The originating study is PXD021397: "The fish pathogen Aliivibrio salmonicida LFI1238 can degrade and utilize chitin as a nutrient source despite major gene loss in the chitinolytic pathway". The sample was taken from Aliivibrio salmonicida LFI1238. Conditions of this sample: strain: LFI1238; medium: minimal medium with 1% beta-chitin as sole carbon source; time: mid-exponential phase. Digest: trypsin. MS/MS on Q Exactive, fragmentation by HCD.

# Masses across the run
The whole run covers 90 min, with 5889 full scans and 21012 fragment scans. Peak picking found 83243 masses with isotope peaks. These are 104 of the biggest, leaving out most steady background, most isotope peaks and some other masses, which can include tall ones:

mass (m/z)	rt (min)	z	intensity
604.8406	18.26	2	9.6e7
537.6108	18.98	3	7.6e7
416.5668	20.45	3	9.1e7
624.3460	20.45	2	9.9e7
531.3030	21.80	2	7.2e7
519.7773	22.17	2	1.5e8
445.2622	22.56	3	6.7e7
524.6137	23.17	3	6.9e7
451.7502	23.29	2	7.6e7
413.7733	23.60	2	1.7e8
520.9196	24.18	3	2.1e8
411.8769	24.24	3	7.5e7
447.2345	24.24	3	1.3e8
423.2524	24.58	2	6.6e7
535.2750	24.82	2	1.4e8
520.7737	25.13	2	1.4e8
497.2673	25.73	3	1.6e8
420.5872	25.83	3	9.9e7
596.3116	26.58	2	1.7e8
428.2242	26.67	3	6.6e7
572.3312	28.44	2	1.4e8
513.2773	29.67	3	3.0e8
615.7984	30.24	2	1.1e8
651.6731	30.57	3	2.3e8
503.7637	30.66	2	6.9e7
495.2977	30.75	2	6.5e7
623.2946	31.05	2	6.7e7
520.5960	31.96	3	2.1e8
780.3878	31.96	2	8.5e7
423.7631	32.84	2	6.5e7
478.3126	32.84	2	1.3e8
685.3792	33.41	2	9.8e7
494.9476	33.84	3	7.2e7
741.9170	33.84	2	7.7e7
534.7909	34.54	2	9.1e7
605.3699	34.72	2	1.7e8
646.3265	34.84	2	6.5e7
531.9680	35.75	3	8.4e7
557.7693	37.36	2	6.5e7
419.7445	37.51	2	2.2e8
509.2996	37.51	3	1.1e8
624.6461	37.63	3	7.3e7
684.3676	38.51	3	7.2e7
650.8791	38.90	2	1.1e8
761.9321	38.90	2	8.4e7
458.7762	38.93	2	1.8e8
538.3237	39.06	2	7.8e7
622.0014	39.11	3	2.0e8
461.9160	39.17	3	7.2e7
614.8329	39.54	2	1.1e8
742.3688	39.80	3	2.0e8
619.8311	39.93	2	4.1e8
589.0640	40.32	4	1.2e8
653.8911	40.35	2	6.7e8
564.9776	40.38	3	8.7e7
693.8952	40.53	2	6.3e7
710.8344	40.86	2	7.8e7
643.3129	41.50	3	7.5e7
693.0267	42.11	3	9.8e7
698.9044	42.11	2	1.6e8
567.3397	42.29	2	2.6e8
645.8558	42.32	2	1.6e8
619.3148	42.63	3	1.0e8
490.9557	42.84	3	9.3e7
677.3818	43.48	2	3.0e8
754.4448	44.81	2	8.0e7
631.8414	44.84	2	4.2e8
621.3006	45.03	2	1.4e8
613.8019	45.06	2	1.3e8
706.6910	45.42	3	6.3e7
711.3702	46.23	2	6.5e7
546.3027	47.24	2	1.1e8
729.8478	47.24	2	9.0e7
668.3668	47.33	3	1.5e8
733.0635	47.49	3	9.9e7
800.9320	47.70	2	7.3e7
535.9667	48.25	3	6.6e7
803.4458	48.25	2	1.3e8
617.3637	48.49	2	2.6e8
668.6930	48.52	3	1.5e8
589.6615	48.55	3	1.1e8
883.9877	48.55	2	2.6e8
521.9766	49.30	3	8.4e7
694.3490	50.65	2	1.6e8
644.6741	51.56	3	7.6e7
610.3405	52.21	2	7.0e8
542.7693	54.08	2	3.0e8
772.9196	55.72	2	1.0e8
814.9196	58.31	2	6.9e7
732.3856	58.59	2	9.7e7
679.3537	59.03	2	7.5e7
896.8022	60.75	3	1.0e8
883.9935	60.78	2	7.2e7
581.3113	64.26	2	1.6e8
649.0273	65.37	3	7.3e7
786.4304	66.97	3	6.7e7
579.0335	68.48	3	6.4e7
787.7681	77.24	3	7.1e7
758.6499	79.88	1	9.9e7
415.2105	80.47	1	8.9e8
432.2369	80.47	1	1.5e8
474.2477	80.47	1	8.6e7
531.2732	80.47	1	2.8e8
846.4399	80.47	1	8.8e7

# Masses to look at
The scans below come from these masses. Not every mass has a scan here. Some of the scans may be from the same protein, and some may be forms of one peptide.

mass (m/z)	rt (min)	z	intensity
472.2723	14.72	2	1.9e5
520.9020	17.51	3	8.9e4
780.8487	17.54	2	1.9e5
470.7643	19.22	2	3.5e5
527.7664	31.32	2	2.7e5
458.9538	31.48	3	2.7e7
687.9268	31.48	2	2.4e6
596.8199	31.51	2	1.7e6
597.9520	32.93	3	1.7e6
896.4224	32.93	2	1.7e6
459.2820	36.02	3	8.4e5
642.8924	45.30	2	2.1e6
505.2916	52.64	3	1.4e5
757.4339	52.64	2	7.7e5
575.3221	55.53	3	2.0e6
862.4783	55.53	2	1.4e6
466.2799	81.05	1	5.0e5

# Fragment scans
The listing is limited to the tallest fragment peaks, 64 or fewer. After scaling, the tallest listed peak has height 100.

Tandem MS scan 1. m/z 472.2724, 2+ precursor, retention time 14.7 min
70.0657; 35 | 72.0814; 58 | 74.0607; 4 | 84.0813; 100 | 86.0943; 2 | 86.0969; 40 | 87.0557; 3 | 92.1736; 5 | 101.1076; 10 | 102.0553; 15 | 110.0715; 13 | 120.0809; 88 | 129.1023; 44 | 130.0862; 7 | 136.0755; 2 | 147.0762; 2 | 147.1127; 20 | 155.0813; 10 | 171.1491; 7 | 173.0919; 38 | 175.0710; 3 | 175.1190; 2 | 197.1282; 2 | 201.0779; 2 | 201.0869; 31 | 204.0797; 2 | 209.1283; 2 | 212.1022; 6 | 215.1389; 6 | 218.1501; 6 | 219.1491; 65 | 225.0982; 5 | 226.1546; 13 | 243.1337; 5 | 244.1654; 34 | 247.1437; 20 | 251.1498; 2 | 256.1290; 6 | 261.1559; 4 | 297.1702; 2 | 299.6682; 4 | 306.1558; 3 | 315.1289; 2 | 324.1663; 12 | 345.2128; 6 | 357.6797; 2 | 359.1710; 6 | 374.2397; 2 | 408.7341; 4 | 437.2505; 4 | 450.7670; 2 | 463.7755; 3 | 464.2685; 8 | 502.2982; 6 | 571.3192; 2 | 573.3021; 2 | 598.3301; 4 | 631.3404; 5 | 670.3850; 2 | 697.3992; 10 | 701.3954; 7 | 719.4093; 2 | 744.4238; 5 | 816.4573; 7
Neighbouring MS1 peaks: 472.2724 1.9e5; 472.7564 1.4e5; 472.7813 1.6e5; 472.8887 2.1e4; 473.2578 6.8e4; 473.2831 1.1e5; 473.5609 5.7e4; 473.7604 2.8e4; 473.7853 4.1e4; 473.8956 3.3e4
Top hit: FVVSHINK (very high)
From: Lipoprotein (VSAL_I2955, B6EGS4)
Fragment ions:
84.0813: imm. K-NH3
120.0809: imm. F
219.1491: a2
72.0814: imm. V
129.1023: y1-H2O
86.0969: imm. L/I
147.1127: y1
247.1437: b2
110.0715: imm. H
324.1663: internal VSH
697.3992: y6
101.1076: imm. K
130.0862: y1-NH3
225.0982: internal SH
437.2505: internal VSHI
261.1559: y2
598.3301: y5
299.6682: y5(2+)
306.1558: internal VSH-H2O
87.0557: imm. N
374.2397: y3
251.1498: internal HI

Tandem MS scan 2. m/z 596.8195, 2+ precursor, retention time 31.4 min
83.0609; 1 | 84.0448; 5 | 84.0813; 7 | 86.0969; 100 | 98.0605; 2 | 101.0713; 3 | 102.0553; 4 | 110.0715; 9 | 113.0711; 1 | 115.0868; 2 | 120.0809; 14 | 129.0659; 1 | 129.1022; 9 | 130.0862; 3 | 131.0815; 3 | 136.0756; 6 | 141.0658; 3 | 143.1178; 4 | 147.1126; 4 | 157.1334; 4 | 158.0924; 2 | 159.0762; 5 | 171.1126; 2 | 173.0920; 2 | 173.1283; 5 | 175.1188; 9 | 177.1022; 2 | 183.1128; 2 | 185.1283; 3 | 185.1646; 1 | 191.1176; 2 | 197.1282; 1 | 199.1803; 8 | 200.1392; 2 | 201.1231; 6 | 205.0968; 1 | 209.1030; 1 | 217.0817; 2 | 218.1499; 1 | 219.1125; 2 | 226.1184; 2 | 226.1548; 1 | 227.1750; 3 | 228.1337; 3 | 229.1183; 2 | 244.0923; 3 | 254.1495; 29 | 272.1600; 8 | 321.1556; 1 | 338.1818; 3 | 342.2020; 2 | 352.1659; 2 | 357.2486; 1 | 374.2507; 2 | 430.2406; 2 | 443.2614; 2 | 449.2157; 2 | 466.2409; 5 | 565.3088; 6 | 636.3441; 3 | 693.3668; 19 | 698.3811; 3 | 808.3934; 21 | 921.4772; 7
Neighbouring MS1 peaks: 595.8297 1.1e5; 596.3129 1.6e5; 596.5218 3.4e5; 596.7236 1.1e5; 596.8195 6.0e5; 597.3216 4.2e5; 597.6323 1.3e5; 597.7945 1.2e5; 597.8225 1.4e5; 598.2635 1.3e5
Top hit: ASLLDGAVQYR (very high)
From: DUF2797 domain-containing protein (VSAL_II0658, B6ERS8)
Fragment ions:
86.0969: imm. L/I
254.1495: b3-H2O
808.3934: y7
693.3668: y6
175.1188: y1
272.1600: b3
199.1803: internal LL-CO
921.4772: y8
565.3088: y4
201.1231: internal SL
136.0756: imm. Y
159.0762: b2
173.1283: internal SL-CO
84.0448: imm. Q-NH3
466.2409: y3
143.1178: internal AV-CO
131.0815: a2
244.0923: internal DGA
227.1750: internal LL
338.1818: y2
141.0658: b2-H2O
101.0713: imm. Q
636.3441: y5
228.1337: internal VQ
158.0924: y1-NH3
229.1183: internal LD
183.1128: internal SL-H2O
171.1126: internal AV
342.2020: internal LLD
200.1392: internal VQ-CO
449.2157: y3-NH3
321.1556: y2-NH3
129.0659: internal GA

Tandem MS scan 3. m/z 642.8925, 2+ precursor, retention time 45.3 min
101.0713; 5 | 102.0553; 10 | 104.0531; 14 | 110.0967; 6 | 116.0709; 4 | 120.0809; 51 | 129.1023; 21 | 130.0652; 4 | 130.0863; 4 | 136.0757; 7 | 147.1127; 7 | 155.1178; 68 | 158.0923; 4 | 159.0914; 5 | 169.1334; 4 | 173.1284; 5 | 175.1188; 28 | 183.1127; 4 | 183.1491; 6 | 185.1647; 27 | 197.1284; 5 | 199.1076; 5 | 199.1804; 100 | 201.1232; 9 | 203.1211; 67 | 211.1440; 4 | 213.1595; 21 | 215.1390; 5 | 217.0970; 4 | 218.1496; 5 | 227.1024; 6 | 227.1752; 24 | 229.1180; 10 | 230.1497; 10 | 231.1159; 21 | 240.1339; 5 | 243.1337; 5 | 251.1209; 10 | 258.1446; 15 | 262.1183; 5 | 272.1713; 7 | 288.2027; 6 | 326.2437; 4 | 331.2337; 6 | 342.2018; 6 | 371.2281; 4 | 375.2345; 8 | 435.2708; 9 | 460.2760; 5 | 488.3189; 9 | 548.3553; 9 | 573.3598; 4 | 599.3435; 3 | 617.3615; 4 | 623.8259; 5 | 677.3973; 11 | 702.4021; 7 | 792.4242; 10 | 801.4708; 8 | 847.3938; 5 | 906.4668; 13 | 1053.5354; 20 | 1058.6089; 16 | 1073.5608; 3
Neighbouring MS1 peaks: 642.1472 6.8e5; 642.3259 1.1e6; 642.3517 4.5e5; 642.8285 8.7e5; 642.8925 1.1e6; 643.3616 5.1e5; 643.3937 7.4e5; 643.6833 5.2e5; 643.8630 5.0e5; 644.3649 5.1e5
Top hit: LISGLVEIELAK (very high)
From: DUF2797 domain-containing protein (VSAL_II0658, B6ERS8)
Fragment ions:
199.1804: a2
227.1752: b2
129.1023: y1-H2O
1058.6089: y10
258.1446: internal ISG
102.0553: imm. E
201.1232: y2-NH3
801.4708: y7
147.1127: y1
702.4021: y6
342.2018: internal LVE
331.2337: y3
218.1496: y2
240.1339: internal ISG-H2O
460.2760: y4
573.3598: y5
371.2281: b4
130.0863: y1-NH3
Apparently also in the isolation window: VMFNDELFIR/2 at m/z 642.33, with y1 175.1188, b2 231.1159, y2 288.2027, y3 435.2708, y4 548.3553, y5 677.3973, y6 792.4242, y7 906.4668, y8 1053.5354

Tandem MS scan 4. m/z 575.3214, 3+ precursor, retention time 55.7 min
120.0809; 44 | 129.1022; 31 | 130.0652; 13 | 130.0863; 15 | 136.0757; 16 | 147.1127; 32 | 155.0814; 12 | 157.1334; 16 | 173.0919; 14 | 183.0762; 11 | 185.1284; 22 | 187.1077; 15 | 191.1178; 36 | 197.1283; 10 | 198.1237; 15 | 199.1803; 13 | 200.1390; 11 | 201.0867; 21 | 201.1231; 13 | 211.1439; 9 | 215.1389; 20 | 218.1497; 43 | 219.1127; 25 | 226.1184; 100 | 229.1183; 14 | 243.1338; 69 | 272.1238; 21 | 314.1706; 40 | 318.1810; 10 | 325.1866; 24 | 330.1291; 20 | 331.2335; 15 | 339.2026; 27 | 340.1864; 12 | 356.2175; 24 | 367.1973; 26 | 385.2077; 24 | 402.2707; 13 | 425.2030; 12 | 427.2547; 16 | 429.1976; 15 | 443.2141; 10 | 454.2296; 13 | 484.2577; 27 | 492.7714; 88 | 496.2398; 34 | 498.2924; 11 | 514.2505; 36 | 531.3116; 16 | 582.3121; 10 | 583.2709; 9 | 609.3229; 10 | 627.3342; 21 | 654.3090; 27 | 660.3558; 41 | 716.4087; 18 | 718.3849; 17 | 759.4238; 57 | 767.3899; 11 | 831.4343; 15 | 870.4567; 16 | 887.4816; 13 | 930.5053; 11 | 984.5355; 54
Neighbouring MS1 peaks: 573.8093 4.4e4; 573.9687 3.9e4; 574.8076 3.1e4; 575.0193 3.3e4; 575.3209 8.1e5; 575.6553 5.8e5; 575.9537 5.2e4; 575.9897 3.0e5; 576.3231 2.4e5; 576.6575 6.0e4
Top hit: EAALELLPQVEEAIAK (very high)
From: DUF2797 domain-containing protein (VSAL_II0658, B6ERS8)
Fragment ions:
226.1184: internal PQ
492.7714: y9(2+)
243.1338: internal LE
759.4238: y7
984.5355: y9
218.1497: y2
660.3558: y6
314.1706: internal ALE
514.2505: b5
496.2398: b5-H2O
147.1127: y1
129.1022: y1-H2O
484.2577: y9-NH3(2+)
654.3090: internal PQVEEA
339.2026: internal LPQ
367.1973: b4-H2O
385.2077: b4
356.2175: internal LEL
325.1866: internal PQV
185.1284: internal AL
201.0867: b2
627.3342: b6
272.1238: b3
215.1389: internal LE-CO
330.1291: internal EEA
531.3116: y5
870.4567: y8-NH3
157.1334: internal AL-CO
427.2547: internal ALEL
198.1237: internal PQ-CO
331.2335: y3
429.1976: internal VEEA
130.0863: y1-NH3
173.0919: a2
229.1183: internal VE
201.1231: y2-NH3
402.2707: y4
454.2296: internal PQVE
887.4816: y8
183.0762: b2-H2O
200.1390: y2-H2O
609.3229: b6-H2O
443.2141: internal EEAI
583.2709: internal PQVEE
211.1439: internal LP

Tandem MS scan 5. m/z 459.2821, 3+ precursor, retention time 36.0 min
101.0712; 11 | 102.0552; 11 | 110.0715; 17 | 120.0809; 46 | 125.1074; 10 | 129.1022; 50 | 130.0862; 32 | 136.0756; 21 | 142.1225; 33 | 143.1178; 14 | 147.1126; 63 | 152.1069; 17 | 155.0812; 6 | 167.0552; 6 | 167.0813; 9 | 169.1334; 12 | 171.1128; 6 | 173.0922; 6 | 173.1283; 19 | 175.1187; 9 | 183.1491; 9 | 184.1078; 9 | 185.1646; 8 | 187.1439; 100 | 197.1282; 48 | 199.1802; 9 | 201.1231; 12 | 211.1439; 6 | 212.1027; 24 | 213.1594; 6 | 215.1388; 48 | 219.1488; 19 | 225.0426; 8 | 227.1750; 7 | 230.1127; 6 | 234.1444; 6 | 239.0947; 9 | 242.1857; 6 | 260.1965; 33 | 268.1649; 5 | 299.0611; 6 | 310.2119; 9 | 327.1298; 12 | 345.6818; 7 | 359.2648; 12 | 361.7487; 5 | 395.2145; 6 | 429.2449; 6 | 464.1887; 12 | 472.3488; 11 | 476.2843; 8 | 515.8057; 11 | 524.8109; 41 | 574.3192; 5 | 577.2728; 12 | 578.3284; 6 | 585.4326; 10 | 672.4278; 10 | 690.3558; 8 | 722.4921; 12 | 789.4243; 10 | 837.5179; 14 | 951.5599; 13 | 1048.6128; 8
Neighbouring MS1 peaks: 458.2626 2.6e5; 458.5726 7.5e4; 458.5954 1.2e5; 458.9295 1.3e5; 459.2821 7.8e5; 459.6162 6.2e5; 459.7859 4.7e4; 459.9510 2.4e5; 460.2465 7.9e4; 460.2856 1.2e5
Top hit: LTLPNN[Deamidated]HIIVLK (high)
From: Exported protein (VSAL_II0969, B6ESN2)
Fragment ions:
187.1439: a2
147.1126: y1
129.1022: y1-H2O
197.1282: b2-H2O
215.1388: b2
524.8109: y9(2+)
260.1965: y2
130.0862: y1-NH3
212.1027: internal PN
110.0715: imm. H
837.5179: y7
951.5599: y8
577.2728: internal PNN[Deamidated]HI
327.1298: internal PNN[Deamidated]
464.1887: internal PNN[Deamidated]H
359.2648: y3
722.4921: y6
472.3488: y4
585.4326: y5
199.1802: internal II-CO
184.1078: internal PN-CO
183.1491: internal LP-CO
310.2119: b3-H2O
185.1646: internal IV-CO
690.3558: internal PNN[Deamidated]HII
1048.6128: y9
476.2843: y8(2+)
227.1750: internal II
213.1594: internal IV
211.1439: internal LP
242.1857: y2-H2O
361.7487: y6(2+)

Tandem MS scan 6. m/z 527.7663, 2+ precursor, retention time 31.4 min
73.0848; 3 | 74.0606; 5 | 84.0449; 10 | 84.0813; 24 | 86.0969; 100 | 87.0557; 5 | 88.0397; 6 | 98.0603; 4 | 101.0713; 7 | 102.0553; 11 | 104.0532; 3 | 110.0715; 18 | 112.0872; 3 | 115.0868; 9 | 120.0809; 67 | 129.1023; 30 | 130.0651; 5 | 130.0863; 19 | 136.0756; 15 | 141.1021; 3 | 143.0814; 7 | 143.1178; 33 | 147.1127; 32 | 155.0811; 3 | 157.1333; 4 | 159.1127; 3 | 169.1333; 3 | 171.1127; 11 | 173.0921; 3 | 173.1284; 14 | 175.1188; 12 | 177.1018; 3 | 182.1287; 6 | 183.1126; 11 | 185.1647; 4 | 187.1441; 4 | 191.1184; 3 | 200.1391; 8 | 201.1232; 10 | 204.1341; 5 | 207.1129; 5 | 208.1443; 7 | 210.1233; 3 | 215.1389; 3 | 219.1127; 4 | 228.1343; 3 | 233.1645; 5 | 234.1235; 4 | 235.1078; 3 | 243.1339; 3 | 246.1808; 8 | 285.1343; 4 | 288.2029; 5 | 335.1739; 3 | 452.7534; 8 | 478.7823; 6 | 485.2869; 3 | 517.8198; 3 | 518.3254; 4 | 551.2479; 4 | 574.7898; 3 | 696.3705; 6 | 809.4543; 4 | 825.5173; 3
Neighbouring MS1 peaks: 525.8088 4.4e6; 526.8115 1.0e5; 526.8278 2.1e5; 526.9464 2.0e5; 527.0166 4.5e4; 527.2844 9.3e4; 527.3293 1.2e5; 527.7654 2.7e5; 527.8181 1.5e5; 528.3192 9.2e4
Top hit: GIFSVSEMGK (very high)
From: Lipoprotein (VSAL_I2955, B6EGS4)
Fragment ions:
86.0969: imm. L/I
120.0809: imm. F
143.1178: a2
147.1127: y1
129.1023: y1-H2O
84.0813: imm. K-NH3
130.0863: y1-NH3
171.1127: b2
102.0553: imm. E
84.0449: imm. E-H2O
204.1341: y2
207.1129: internal FS-CO
551.2479: y5
104.0532: imm. M
235.1078: internal FS
335.1739: y3

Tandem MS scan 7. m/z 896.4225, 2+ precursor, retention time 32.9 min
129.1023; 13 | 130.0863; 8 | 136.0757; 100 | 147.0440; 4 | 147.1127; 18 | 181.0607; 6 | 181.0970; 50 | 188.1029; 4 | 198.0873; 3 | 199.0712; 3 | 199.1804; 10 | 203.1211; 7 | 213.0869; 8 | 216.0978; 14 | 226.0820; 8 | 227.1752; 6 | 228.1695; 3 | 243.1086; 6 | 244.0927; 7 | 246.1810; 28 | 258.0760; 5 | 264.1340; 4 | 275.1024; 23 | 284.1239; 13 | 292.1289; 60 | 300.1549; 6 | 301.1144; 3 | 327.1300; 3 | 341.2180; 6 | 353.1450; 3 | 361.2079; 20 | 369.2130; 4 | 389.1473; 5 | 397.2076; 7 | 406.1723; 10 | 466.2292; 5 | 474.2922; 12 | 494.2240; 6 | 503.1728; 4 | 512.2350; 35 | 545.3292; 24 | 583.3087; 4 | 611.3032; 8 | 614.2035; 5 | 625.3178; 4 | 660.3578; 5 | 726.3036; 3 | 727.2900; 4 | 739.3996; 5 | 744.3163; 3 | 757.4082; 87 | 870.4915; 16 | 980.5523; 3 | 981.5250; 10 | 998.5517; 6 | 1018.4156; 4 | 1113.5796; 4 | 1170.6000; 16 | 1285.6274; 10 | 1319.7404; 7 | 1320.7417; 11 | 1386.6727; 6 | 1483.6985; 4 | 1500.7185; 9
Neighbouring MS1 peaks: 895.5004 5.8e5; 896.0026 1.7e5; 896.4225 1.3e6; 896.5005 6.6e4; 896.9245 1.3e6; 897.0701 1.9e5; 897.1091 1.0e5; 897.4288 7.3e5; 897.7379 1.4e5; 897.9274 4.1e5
Top hit: YQNTDGDQLPDALDVK (very high)
From: Exported protein (VSAL_II0969, B6ESN2)
Fragment ions:
136.0757: imm. Y
757.4082: y7
292.1289: b2
512.2350: internal PDALD
246.1810: y2
545.3292: y5
275.1024: b2-NH3
361.2079: y3
147.1127: y1
1170.6000: y11
870.4915: y8
216.0978: internal NT
284.1239: internal PDA
129.1023: y1-H2O
474.2922: y4
981.5250: y9-NH3
1285.6274: y12
406.1723: b3
1500.7185: y14
130.0863: y1-NH3
611.3032: internal PDALDV
213.0869: internal PD
244.0927: internal DQ
397.2076: internal LPDA
998.5517: y9
1386.6727: y13
300.1549: internal DAL
243.1086: internal QN
660.3578: y6
389.1473: b3-NH3
739.3996: y7-H2O
188.1029: internal NT-CO
1113.5796: y10
1483.6985: y14-NH3
264.1340: a2
1018.4156: b9-NH3
198.0873: internal NT-H2O
301.1144: internal GDQ
228.1695: y2-H2O

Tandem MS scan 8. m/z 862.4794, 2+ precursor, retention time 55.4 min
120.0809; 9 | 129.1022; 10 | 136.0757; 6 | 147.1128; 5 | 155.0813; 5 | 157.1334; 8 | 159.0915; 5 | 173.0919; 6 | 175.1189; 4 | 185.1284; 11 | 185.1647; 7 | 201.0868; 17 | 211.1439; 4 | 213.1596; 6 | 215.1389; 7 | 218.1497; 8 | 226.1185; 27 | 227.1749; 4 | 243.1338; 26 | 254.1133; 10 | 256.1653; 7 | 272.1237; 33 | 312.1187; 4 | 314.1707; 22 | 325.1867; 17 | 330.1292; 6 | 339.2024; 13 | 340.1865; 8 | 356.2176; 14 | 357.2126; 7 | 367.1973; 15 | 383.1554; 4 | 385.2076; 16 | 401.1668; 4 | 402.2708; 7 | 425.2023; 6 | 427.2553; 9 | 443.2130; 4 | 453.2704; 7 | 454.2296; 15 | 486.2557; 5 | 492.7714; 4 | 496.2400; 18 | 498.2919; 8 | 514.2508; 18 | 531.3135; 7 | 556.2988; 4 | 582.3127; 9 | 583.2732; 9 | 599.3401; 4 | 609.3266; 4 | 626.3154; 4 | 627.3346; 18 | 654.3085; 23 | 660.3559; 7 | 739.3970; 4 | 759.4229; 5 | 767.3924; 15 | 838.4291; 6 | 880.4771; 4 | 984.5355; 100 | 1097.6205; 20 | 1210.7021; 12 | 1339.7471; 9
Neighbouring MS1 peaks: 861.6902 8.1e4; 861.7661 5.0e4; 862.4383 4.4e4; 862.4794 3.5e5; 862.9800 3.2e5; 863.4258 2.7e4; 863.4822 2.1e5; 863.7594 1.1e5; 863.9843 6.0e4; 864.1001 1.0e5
Same neutral mass as scan 4, at another charge and at about the same time. Shared peaks include that scan's y1, y2, y4, y5, y6, y7, y9 and y9(2+).
Top hit: EAALELLPQVEEAIAK (very high)
From: DUF2797 domain-containing protein (VSAL_II0658, B6ERS8)
Fragment ions:
984.5355: y9
272.1237: b3
226.1185: internal PQ
243.1338: internal LE
654.3085: internal PQVEEA
314.1707: internal ALE
1097.6205: y10
496.2400: b5-H2O
627.3346: b6
514.2508: b5
201.0868: b2
325.1867: internal PQV
385.2076: b4
454.2296: internal PQVE
367.1973: b4-H2O
356.2176: internal LEL
339.2024: internal LPQ
1210.7021: y11
185.1284: internal AL
129.1022: y1-H2O
254.1133: b3-H2O
583.2732: internal PQVEE
1339.7471: y12
427.2553: internal ALEL
157.1334: internal AL-CO
218.1497: y2
402.2708: y4
357.2126: a4
660.3559: y6
531.3135: y5
453.2704: internal ELLP
215.1389: internal LE-CO
256.1653: internal AAL
173.0919: a2
330.1292: internal EEA
486.2557: a5
759.4229: y7
147.1128: y1
599.3401: a6
443.2130: internal EEAI
227.1749: internal LL
312.1187: internal EEA-H2O
492.7714: y9(2+)
211.1439: internal LP
609.3266: b6-H2O

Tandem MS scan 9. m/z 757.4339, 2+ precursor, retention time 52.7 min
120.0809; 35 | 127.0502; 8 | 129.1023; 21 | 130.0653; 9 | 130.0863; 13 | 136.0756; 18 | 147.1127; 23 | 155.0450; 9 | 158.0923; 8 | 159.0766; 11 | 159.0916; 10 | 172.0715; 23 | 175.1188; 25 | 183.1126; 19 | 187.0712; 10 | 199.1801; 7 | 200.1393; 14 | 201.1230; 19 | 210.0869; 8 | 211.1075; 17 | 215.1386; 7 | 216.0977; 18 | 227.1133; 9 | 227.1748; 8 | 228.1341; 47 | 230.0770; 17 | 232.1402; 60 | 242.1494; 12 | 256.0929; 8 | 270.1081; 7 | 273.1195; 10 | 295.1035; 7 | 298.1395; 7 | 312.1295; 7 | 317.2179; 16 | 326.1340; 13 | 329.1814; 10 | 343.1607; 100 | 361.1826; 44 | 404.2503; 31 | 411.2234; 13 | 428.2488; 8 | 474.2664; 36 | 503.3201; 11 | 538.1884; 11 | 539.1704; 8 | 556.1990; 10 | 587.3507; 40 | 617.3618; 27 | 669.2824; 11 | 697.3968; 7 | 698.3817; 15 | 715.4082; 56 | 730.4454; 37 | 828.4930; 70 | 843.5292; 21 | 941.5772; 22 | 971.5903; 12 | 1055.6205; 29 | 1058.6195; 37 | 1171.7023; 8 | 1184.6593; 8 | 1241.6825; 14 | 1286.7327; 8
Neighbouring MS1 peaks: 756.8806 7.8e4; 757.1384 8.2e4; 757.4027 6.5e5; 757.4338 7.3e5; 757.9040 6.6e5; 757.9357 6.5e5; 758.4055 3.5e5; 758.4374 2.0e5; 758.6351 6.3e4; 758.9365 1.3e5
Top hit: LNDLSQLLNVSGLK (very high)
From: Ethanolamine utilization protein EutQ (VSAL_I1489, B6EL74)
Fragment ions:
343.1607: b3
228.1341: b2
1058.6195: y10
730.4454: y7
404.2503: y4
617.3618: y6
147.1127: y1
129.1023: y1-H2O
843.5292: y8
211.1075: b2-NH3
317.2179: y3
200.1393: a2
130.0863: y1-NH3
326.1340: b3-NH3
971.5903: y9
503.3201: y5
329.1814: internal LSQ
1171.7023: y11
1286.7327: y12
Apparently also in the isolation window: GNTGENLLQLLEGR/2 at m/z 757.40, with b2 172.0715, y1 175.1188, y2 232.1402, b3 273.1195, y3 361.1826, y4 474.2664, y5 587.3507, y6 715.4082, y7 828.4930, y8 941.5772, y9 1055.6205, y10 1184.6593, y11 1241.6825

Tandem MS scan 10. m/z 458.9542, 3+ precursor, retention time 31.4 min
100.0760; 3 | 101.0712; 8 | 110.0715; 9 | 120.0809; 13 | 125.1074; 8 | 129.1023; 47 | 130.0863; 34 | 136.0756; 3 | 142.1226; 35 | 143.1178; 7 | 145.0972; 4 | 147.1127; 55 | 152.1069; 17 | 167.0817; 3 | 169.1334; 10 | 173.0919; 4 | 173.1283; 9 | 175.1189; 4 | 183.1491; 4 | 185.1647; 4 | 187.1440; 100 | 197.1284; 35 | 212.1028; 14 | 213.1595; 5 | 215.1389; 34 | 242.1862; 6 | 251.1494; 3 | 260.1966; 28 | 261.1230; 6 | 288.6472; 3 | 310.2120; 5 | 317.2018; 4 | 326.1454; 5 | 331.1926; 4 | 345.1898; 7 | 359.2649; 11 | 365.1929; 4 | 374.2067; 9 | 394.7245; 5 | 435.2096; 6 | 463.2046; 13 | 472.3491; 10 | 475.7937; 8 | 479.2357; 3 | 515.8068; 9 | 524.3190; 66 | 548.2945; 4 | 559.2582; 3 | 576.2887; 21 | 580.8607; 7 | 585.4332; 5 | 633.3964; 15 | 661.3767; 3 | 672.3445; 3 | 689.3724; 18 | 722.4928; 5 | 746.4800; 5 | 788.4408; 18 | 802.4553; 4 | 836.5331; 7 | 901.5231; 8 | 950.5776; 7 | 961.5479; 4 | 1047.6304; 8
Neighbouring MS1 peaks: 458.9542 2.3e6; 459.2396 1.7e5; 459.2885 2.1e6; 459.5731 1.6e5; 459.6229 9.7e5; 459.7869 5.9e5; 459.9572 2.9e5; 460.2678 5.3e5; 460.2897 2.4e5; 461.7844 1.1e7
Relative to scan 5, the neutral mass is about 0.98 Da lighter. Shared peaks include that scan's b2, y1, y2, y3, y4, y5 and y6. Moved by the same mass, divided by the ion's charge: that scan's y7 to 836.5331, y8 to 950.5776, y8(2+) to 475.7937, y9 to 1047.6304, y9(2+) to 524.3190.
Top hit: LTLPNNHIIVLK (very high)
From: Exported protein (VSAL_II0969, B6ESN2)
Fragment ions:
187.1440: a2
524.3190: y9(2+)
147.1127: y1
129.1023: y1-H2O
197.1284: b2-H2O
215.1389: b2
130.0863: y1-NH3
260.1966: y2
576.2887: internal PNNHI
689.3724: internal PNNHII
212.1028: internal PN
463.2046: internal PNNH
359.2649: y3
472.3491: y4
110.0715: imm. H
515.8068: y9-NH3(2+)
1047.6304: y9
475.7937: y8(2+)
580.8607: y10(2+)
950.5776: y8
836.5331: y7
242.1862: y2-H2O
326.1454: internal PNN
585.4332: y5
722.4928: y6
213.1595: internal IV
310.2120: b3-H2O
185.1647: internal IV-CO
365.1929: internal NHI
479.2357: internal NNHI
251.1494: internal HI

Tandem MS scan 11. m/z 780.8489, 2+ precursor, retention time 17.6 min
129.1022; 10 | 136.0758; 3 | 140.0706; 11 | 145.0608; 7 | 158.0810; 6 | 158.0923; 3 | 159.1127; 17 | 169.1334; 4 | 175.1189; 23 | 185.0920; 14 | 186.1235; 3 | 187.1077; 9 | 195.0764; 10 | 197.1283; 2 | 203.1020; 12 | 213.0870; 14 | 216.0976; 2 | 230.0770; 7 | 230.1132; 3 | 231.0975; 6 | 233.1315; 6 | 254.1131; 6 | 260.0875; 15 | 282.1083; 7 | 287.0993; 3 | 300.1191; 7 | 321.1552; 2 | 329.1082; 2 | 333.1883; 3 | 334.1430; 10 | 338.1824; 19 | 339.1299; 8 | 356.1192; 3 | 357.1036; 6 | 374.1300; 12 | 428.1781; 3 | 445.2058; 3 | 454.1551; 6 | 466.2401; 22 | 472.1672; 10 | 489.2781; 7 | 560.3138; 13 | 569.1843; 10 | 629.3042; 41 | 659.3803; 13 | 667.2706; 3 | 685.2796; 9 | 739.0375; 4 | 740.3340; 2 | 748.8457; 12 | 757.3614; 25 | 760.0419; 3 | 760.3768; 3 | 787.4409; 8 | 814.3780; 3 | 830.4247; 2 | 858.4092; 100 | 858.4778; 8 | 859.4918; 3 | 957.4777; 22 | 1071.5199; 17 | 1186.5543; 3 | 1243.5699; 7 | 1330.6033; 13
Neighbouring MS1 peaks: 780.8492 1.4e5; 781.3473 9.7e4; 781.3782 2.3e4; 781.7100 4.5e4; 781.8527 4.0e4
Top hit: ETSGDNVTQYQYR (very high)
From: Exported protein (VSAL_II0969, B6ESN2)
Fragment ions:
858.4092: y6
629.3042: y4
757.3614: y5
175.1189: y1
466.2401: y3
957.4777: y7
338.1824: y2
1071.5199: y8
260.0875: internal SGD
213.0870: b2-H2O
1330.6033: y11
374.1300: internal SGDN
203.1020: a2
472.1672: b5-H2O
685.2796: b7-H2O
145.0608: internal SG
1243.5699: y10
230.0770: internal DN
300.1191: b3-H2O
231.0975: b2
230.1132: internal TQ
158.0923: y1-NH3
287.0993: internal GDN
1186.5543: y9
136.0758: imm. Y
321.1552: y2-NH3
740.3340: y5-NH3

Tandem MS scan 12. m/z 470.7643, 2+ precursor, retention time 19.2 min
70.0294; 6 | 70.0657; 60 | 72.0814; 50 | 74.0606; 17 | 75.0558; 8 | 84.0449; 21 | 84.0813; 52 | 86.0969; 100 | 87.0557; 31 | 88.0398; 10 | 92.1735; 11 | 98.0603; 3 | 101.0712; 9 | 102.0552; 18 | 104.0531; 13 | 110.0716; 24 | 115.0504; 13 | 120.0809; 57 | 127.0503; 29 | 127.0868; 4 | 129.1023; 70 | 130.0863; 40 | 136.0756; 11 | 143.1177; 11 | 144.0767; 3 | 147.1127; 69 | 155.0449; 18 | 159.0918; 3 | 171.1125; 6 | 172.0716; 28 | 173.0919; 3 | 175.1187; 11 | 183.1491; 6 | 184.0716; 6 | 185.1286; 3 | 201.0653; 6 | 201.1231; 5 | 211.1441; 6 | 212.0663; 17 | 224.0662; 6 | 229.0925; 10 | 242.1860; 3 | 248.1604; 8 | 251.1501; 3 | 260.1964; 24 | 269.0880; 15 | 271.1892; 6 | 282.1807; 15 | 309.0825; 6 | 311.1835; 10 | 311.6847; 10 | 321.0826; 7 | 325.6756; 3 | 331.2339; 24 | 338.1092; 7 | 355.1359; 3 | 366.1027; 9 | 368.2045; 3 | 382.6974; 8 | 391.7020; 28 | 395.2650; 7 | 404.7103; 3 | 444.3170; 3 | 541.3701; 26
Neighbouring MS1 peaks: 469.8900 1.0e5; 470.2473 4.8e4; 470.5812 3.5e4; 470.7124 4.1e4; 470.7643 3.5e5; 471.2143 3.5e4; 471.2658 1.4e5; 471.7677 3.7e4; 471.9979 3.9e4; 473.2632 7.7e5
Top hit: GNNNPLALK (very high)
From: DUF2797 domain-containing protein (VSAL_II0658, B6ERS8)
Fragment ions:
86.0969: imm. L/I
129.1023: y1-H2O
147.1127: y1
70.0657: imm. P
84.0813: imm. K-NH3
130.0863: y1-NH3
87.0557: imm. N
172.0716: b2
541.3701: y5
331.2339: y3
260.1964: y2
155.0449: b2-NH3
269.0880: b3-NH3
282.1807: internal PLA
395.2650: internal PLAL
271.1892: y5(2+)
144.0767: a2
242.1860: y2-H2O
444.3170: y4

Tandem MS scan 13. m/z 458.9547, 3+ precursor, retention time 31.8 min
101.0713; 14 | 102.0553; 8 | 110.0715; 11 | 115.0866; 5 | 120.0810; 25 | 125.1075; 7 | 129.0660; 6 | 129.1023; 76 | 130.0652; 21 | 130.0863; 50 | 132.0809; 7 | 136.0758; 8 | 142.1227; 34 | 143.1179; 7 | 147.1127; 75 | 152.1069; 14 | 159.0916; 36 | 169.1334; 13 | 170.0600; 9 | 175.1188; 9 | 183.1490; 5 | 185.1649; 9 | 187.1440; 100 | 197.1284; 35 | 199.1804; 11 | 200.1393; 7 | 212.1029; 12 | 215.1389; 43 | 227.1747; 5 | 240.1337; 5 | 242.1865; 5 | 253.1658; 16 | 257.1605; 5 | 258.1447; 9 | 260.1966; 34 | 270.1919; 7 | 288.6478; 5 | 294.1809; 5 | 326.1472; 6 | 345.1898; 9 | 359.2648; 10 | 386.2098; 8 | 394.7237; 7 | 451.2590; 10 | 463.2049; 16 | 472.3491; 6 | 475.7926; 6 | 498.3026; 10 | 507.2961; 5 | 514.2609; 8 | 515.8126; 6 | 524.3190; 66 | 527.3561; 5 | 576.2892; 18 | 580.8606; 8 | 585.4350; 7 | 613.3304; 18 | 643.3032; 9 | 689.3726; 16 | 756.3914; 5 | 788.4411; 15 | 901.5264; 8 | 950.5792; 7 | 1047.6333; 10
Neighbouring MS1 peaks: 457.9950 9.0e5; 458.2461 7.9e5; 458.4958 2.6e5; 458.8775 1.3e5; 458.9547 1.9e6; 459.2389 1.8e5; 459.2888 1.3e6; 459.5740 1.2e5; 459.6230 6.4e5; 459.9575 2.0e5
Same precursor as scan 10 and at about the same time. Shared peaks include scan 10's y3, y4, y5, y8, y8(2+), y9, y9(2+) and y10(2+).
Top hit: LTLPNNHIIVLK (very high)
From: Exported protein (VSAL_II0969, B6ESN2)
Fragment ions:
187.1440: a2
129.1023: y1-H2O
147.1127: y1
524.3190: y9(2+)
130.0863: y1-NH3
215.1389: b2
197.1284: b2-H2O
260.1966: y2
576.2892: internal PNNHI
689.3726: internal PNNHII
463.2049: internal PNNH
212.1029: internal PN
199.1804: internal II-CO
110.0715: imm. H
359.2648: y3
1047.6333: y9
580.8606: y10(2+)
950.5792: y8
585.4350: y5
475.7926: y8(2+)
326.1472: internal PNN
472.3491: y4
227.1747: internal II
242.1865: y2-H2O

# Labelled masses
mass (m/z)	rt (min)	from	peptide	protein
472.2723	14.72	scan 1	FVVSHINK	Lipoprotein (B6EGS4)
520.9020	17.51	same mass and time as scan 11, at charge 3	ETSGDNVTQYQYR	Exported protein (B6ESN2)
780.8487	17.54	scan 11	ETSGDNVTQYQYR	Exported protein (B6ESN2)
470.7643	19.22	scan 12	GNNNPLALK	DUF2797 domain-containing protein (B6ERS8)
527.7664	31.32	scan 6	GIFSVSEMGK	Lipoprotein (B6EGS4)
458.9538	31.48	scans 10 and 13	LTLPNNHIIVLK	Exported protein (B6ESN2)
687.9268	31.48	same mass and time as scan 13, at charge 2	LTLPNNHIIVLK	Exported protein (B6ESN2)
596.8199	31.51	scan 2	ASLLDGAVQYR	DUF2797 domain-containing protein (B6ERS8)
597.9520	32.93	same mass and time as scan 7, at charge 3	YQNTDGDQLPDALDVK	Exported protein (B6ESN2)
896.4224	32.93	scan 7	YQNTDGDQLPDALDVK	Exported protein (B6ESN2)
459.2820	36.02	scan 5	LTLPNN[Deamidated]HIIVLK	Exported protein (B6ESN2)
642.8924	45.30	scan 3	LISGLVEIELAK	DUF2797 domain-containing protein (B6ERS8)
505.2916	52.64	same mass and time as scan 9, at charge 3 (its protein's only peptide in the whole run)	LNDLSQLLNVSGLK	Ethanolamine utilization protein EutQ (B6EL74) (rests on one peptide)
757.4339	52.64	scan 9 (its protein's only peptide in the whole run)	LNDLSQLLNVSGLK	Ethanolamine utilization protein EutQ (B6EL74) (rests on one peptide)
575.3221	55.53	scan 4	EAALELLPQVEEAIAK	DUF2797 domain-containing protein (B6ERS8)
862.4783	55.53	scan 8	EAALELLPQVEEAIAK	DUF2797 domain-containing protein (B6ERS8)
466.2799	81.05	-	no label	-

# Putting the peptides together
- Scans 1 and 6: 2 peptides of Lipoprotein (VSAL_I2955, B6EGS4). These scans cover residues 113-120 and 152-161 of its 339 residues.
- Scans 2, 3, 4, 8 and 12: 4 peptides of DUF2797 domain-containing protein (VSAL_II0658, B6ERS8). These scans cover residues 14-24, 151-162 and 176-200 of its 275 residues.
- Scans 5, 7, 10, 11 and 13: 3 peptides of Exported protein (VSAL_II0969, B6ESN2). These scans cover residues 275-315 of its 321 residues.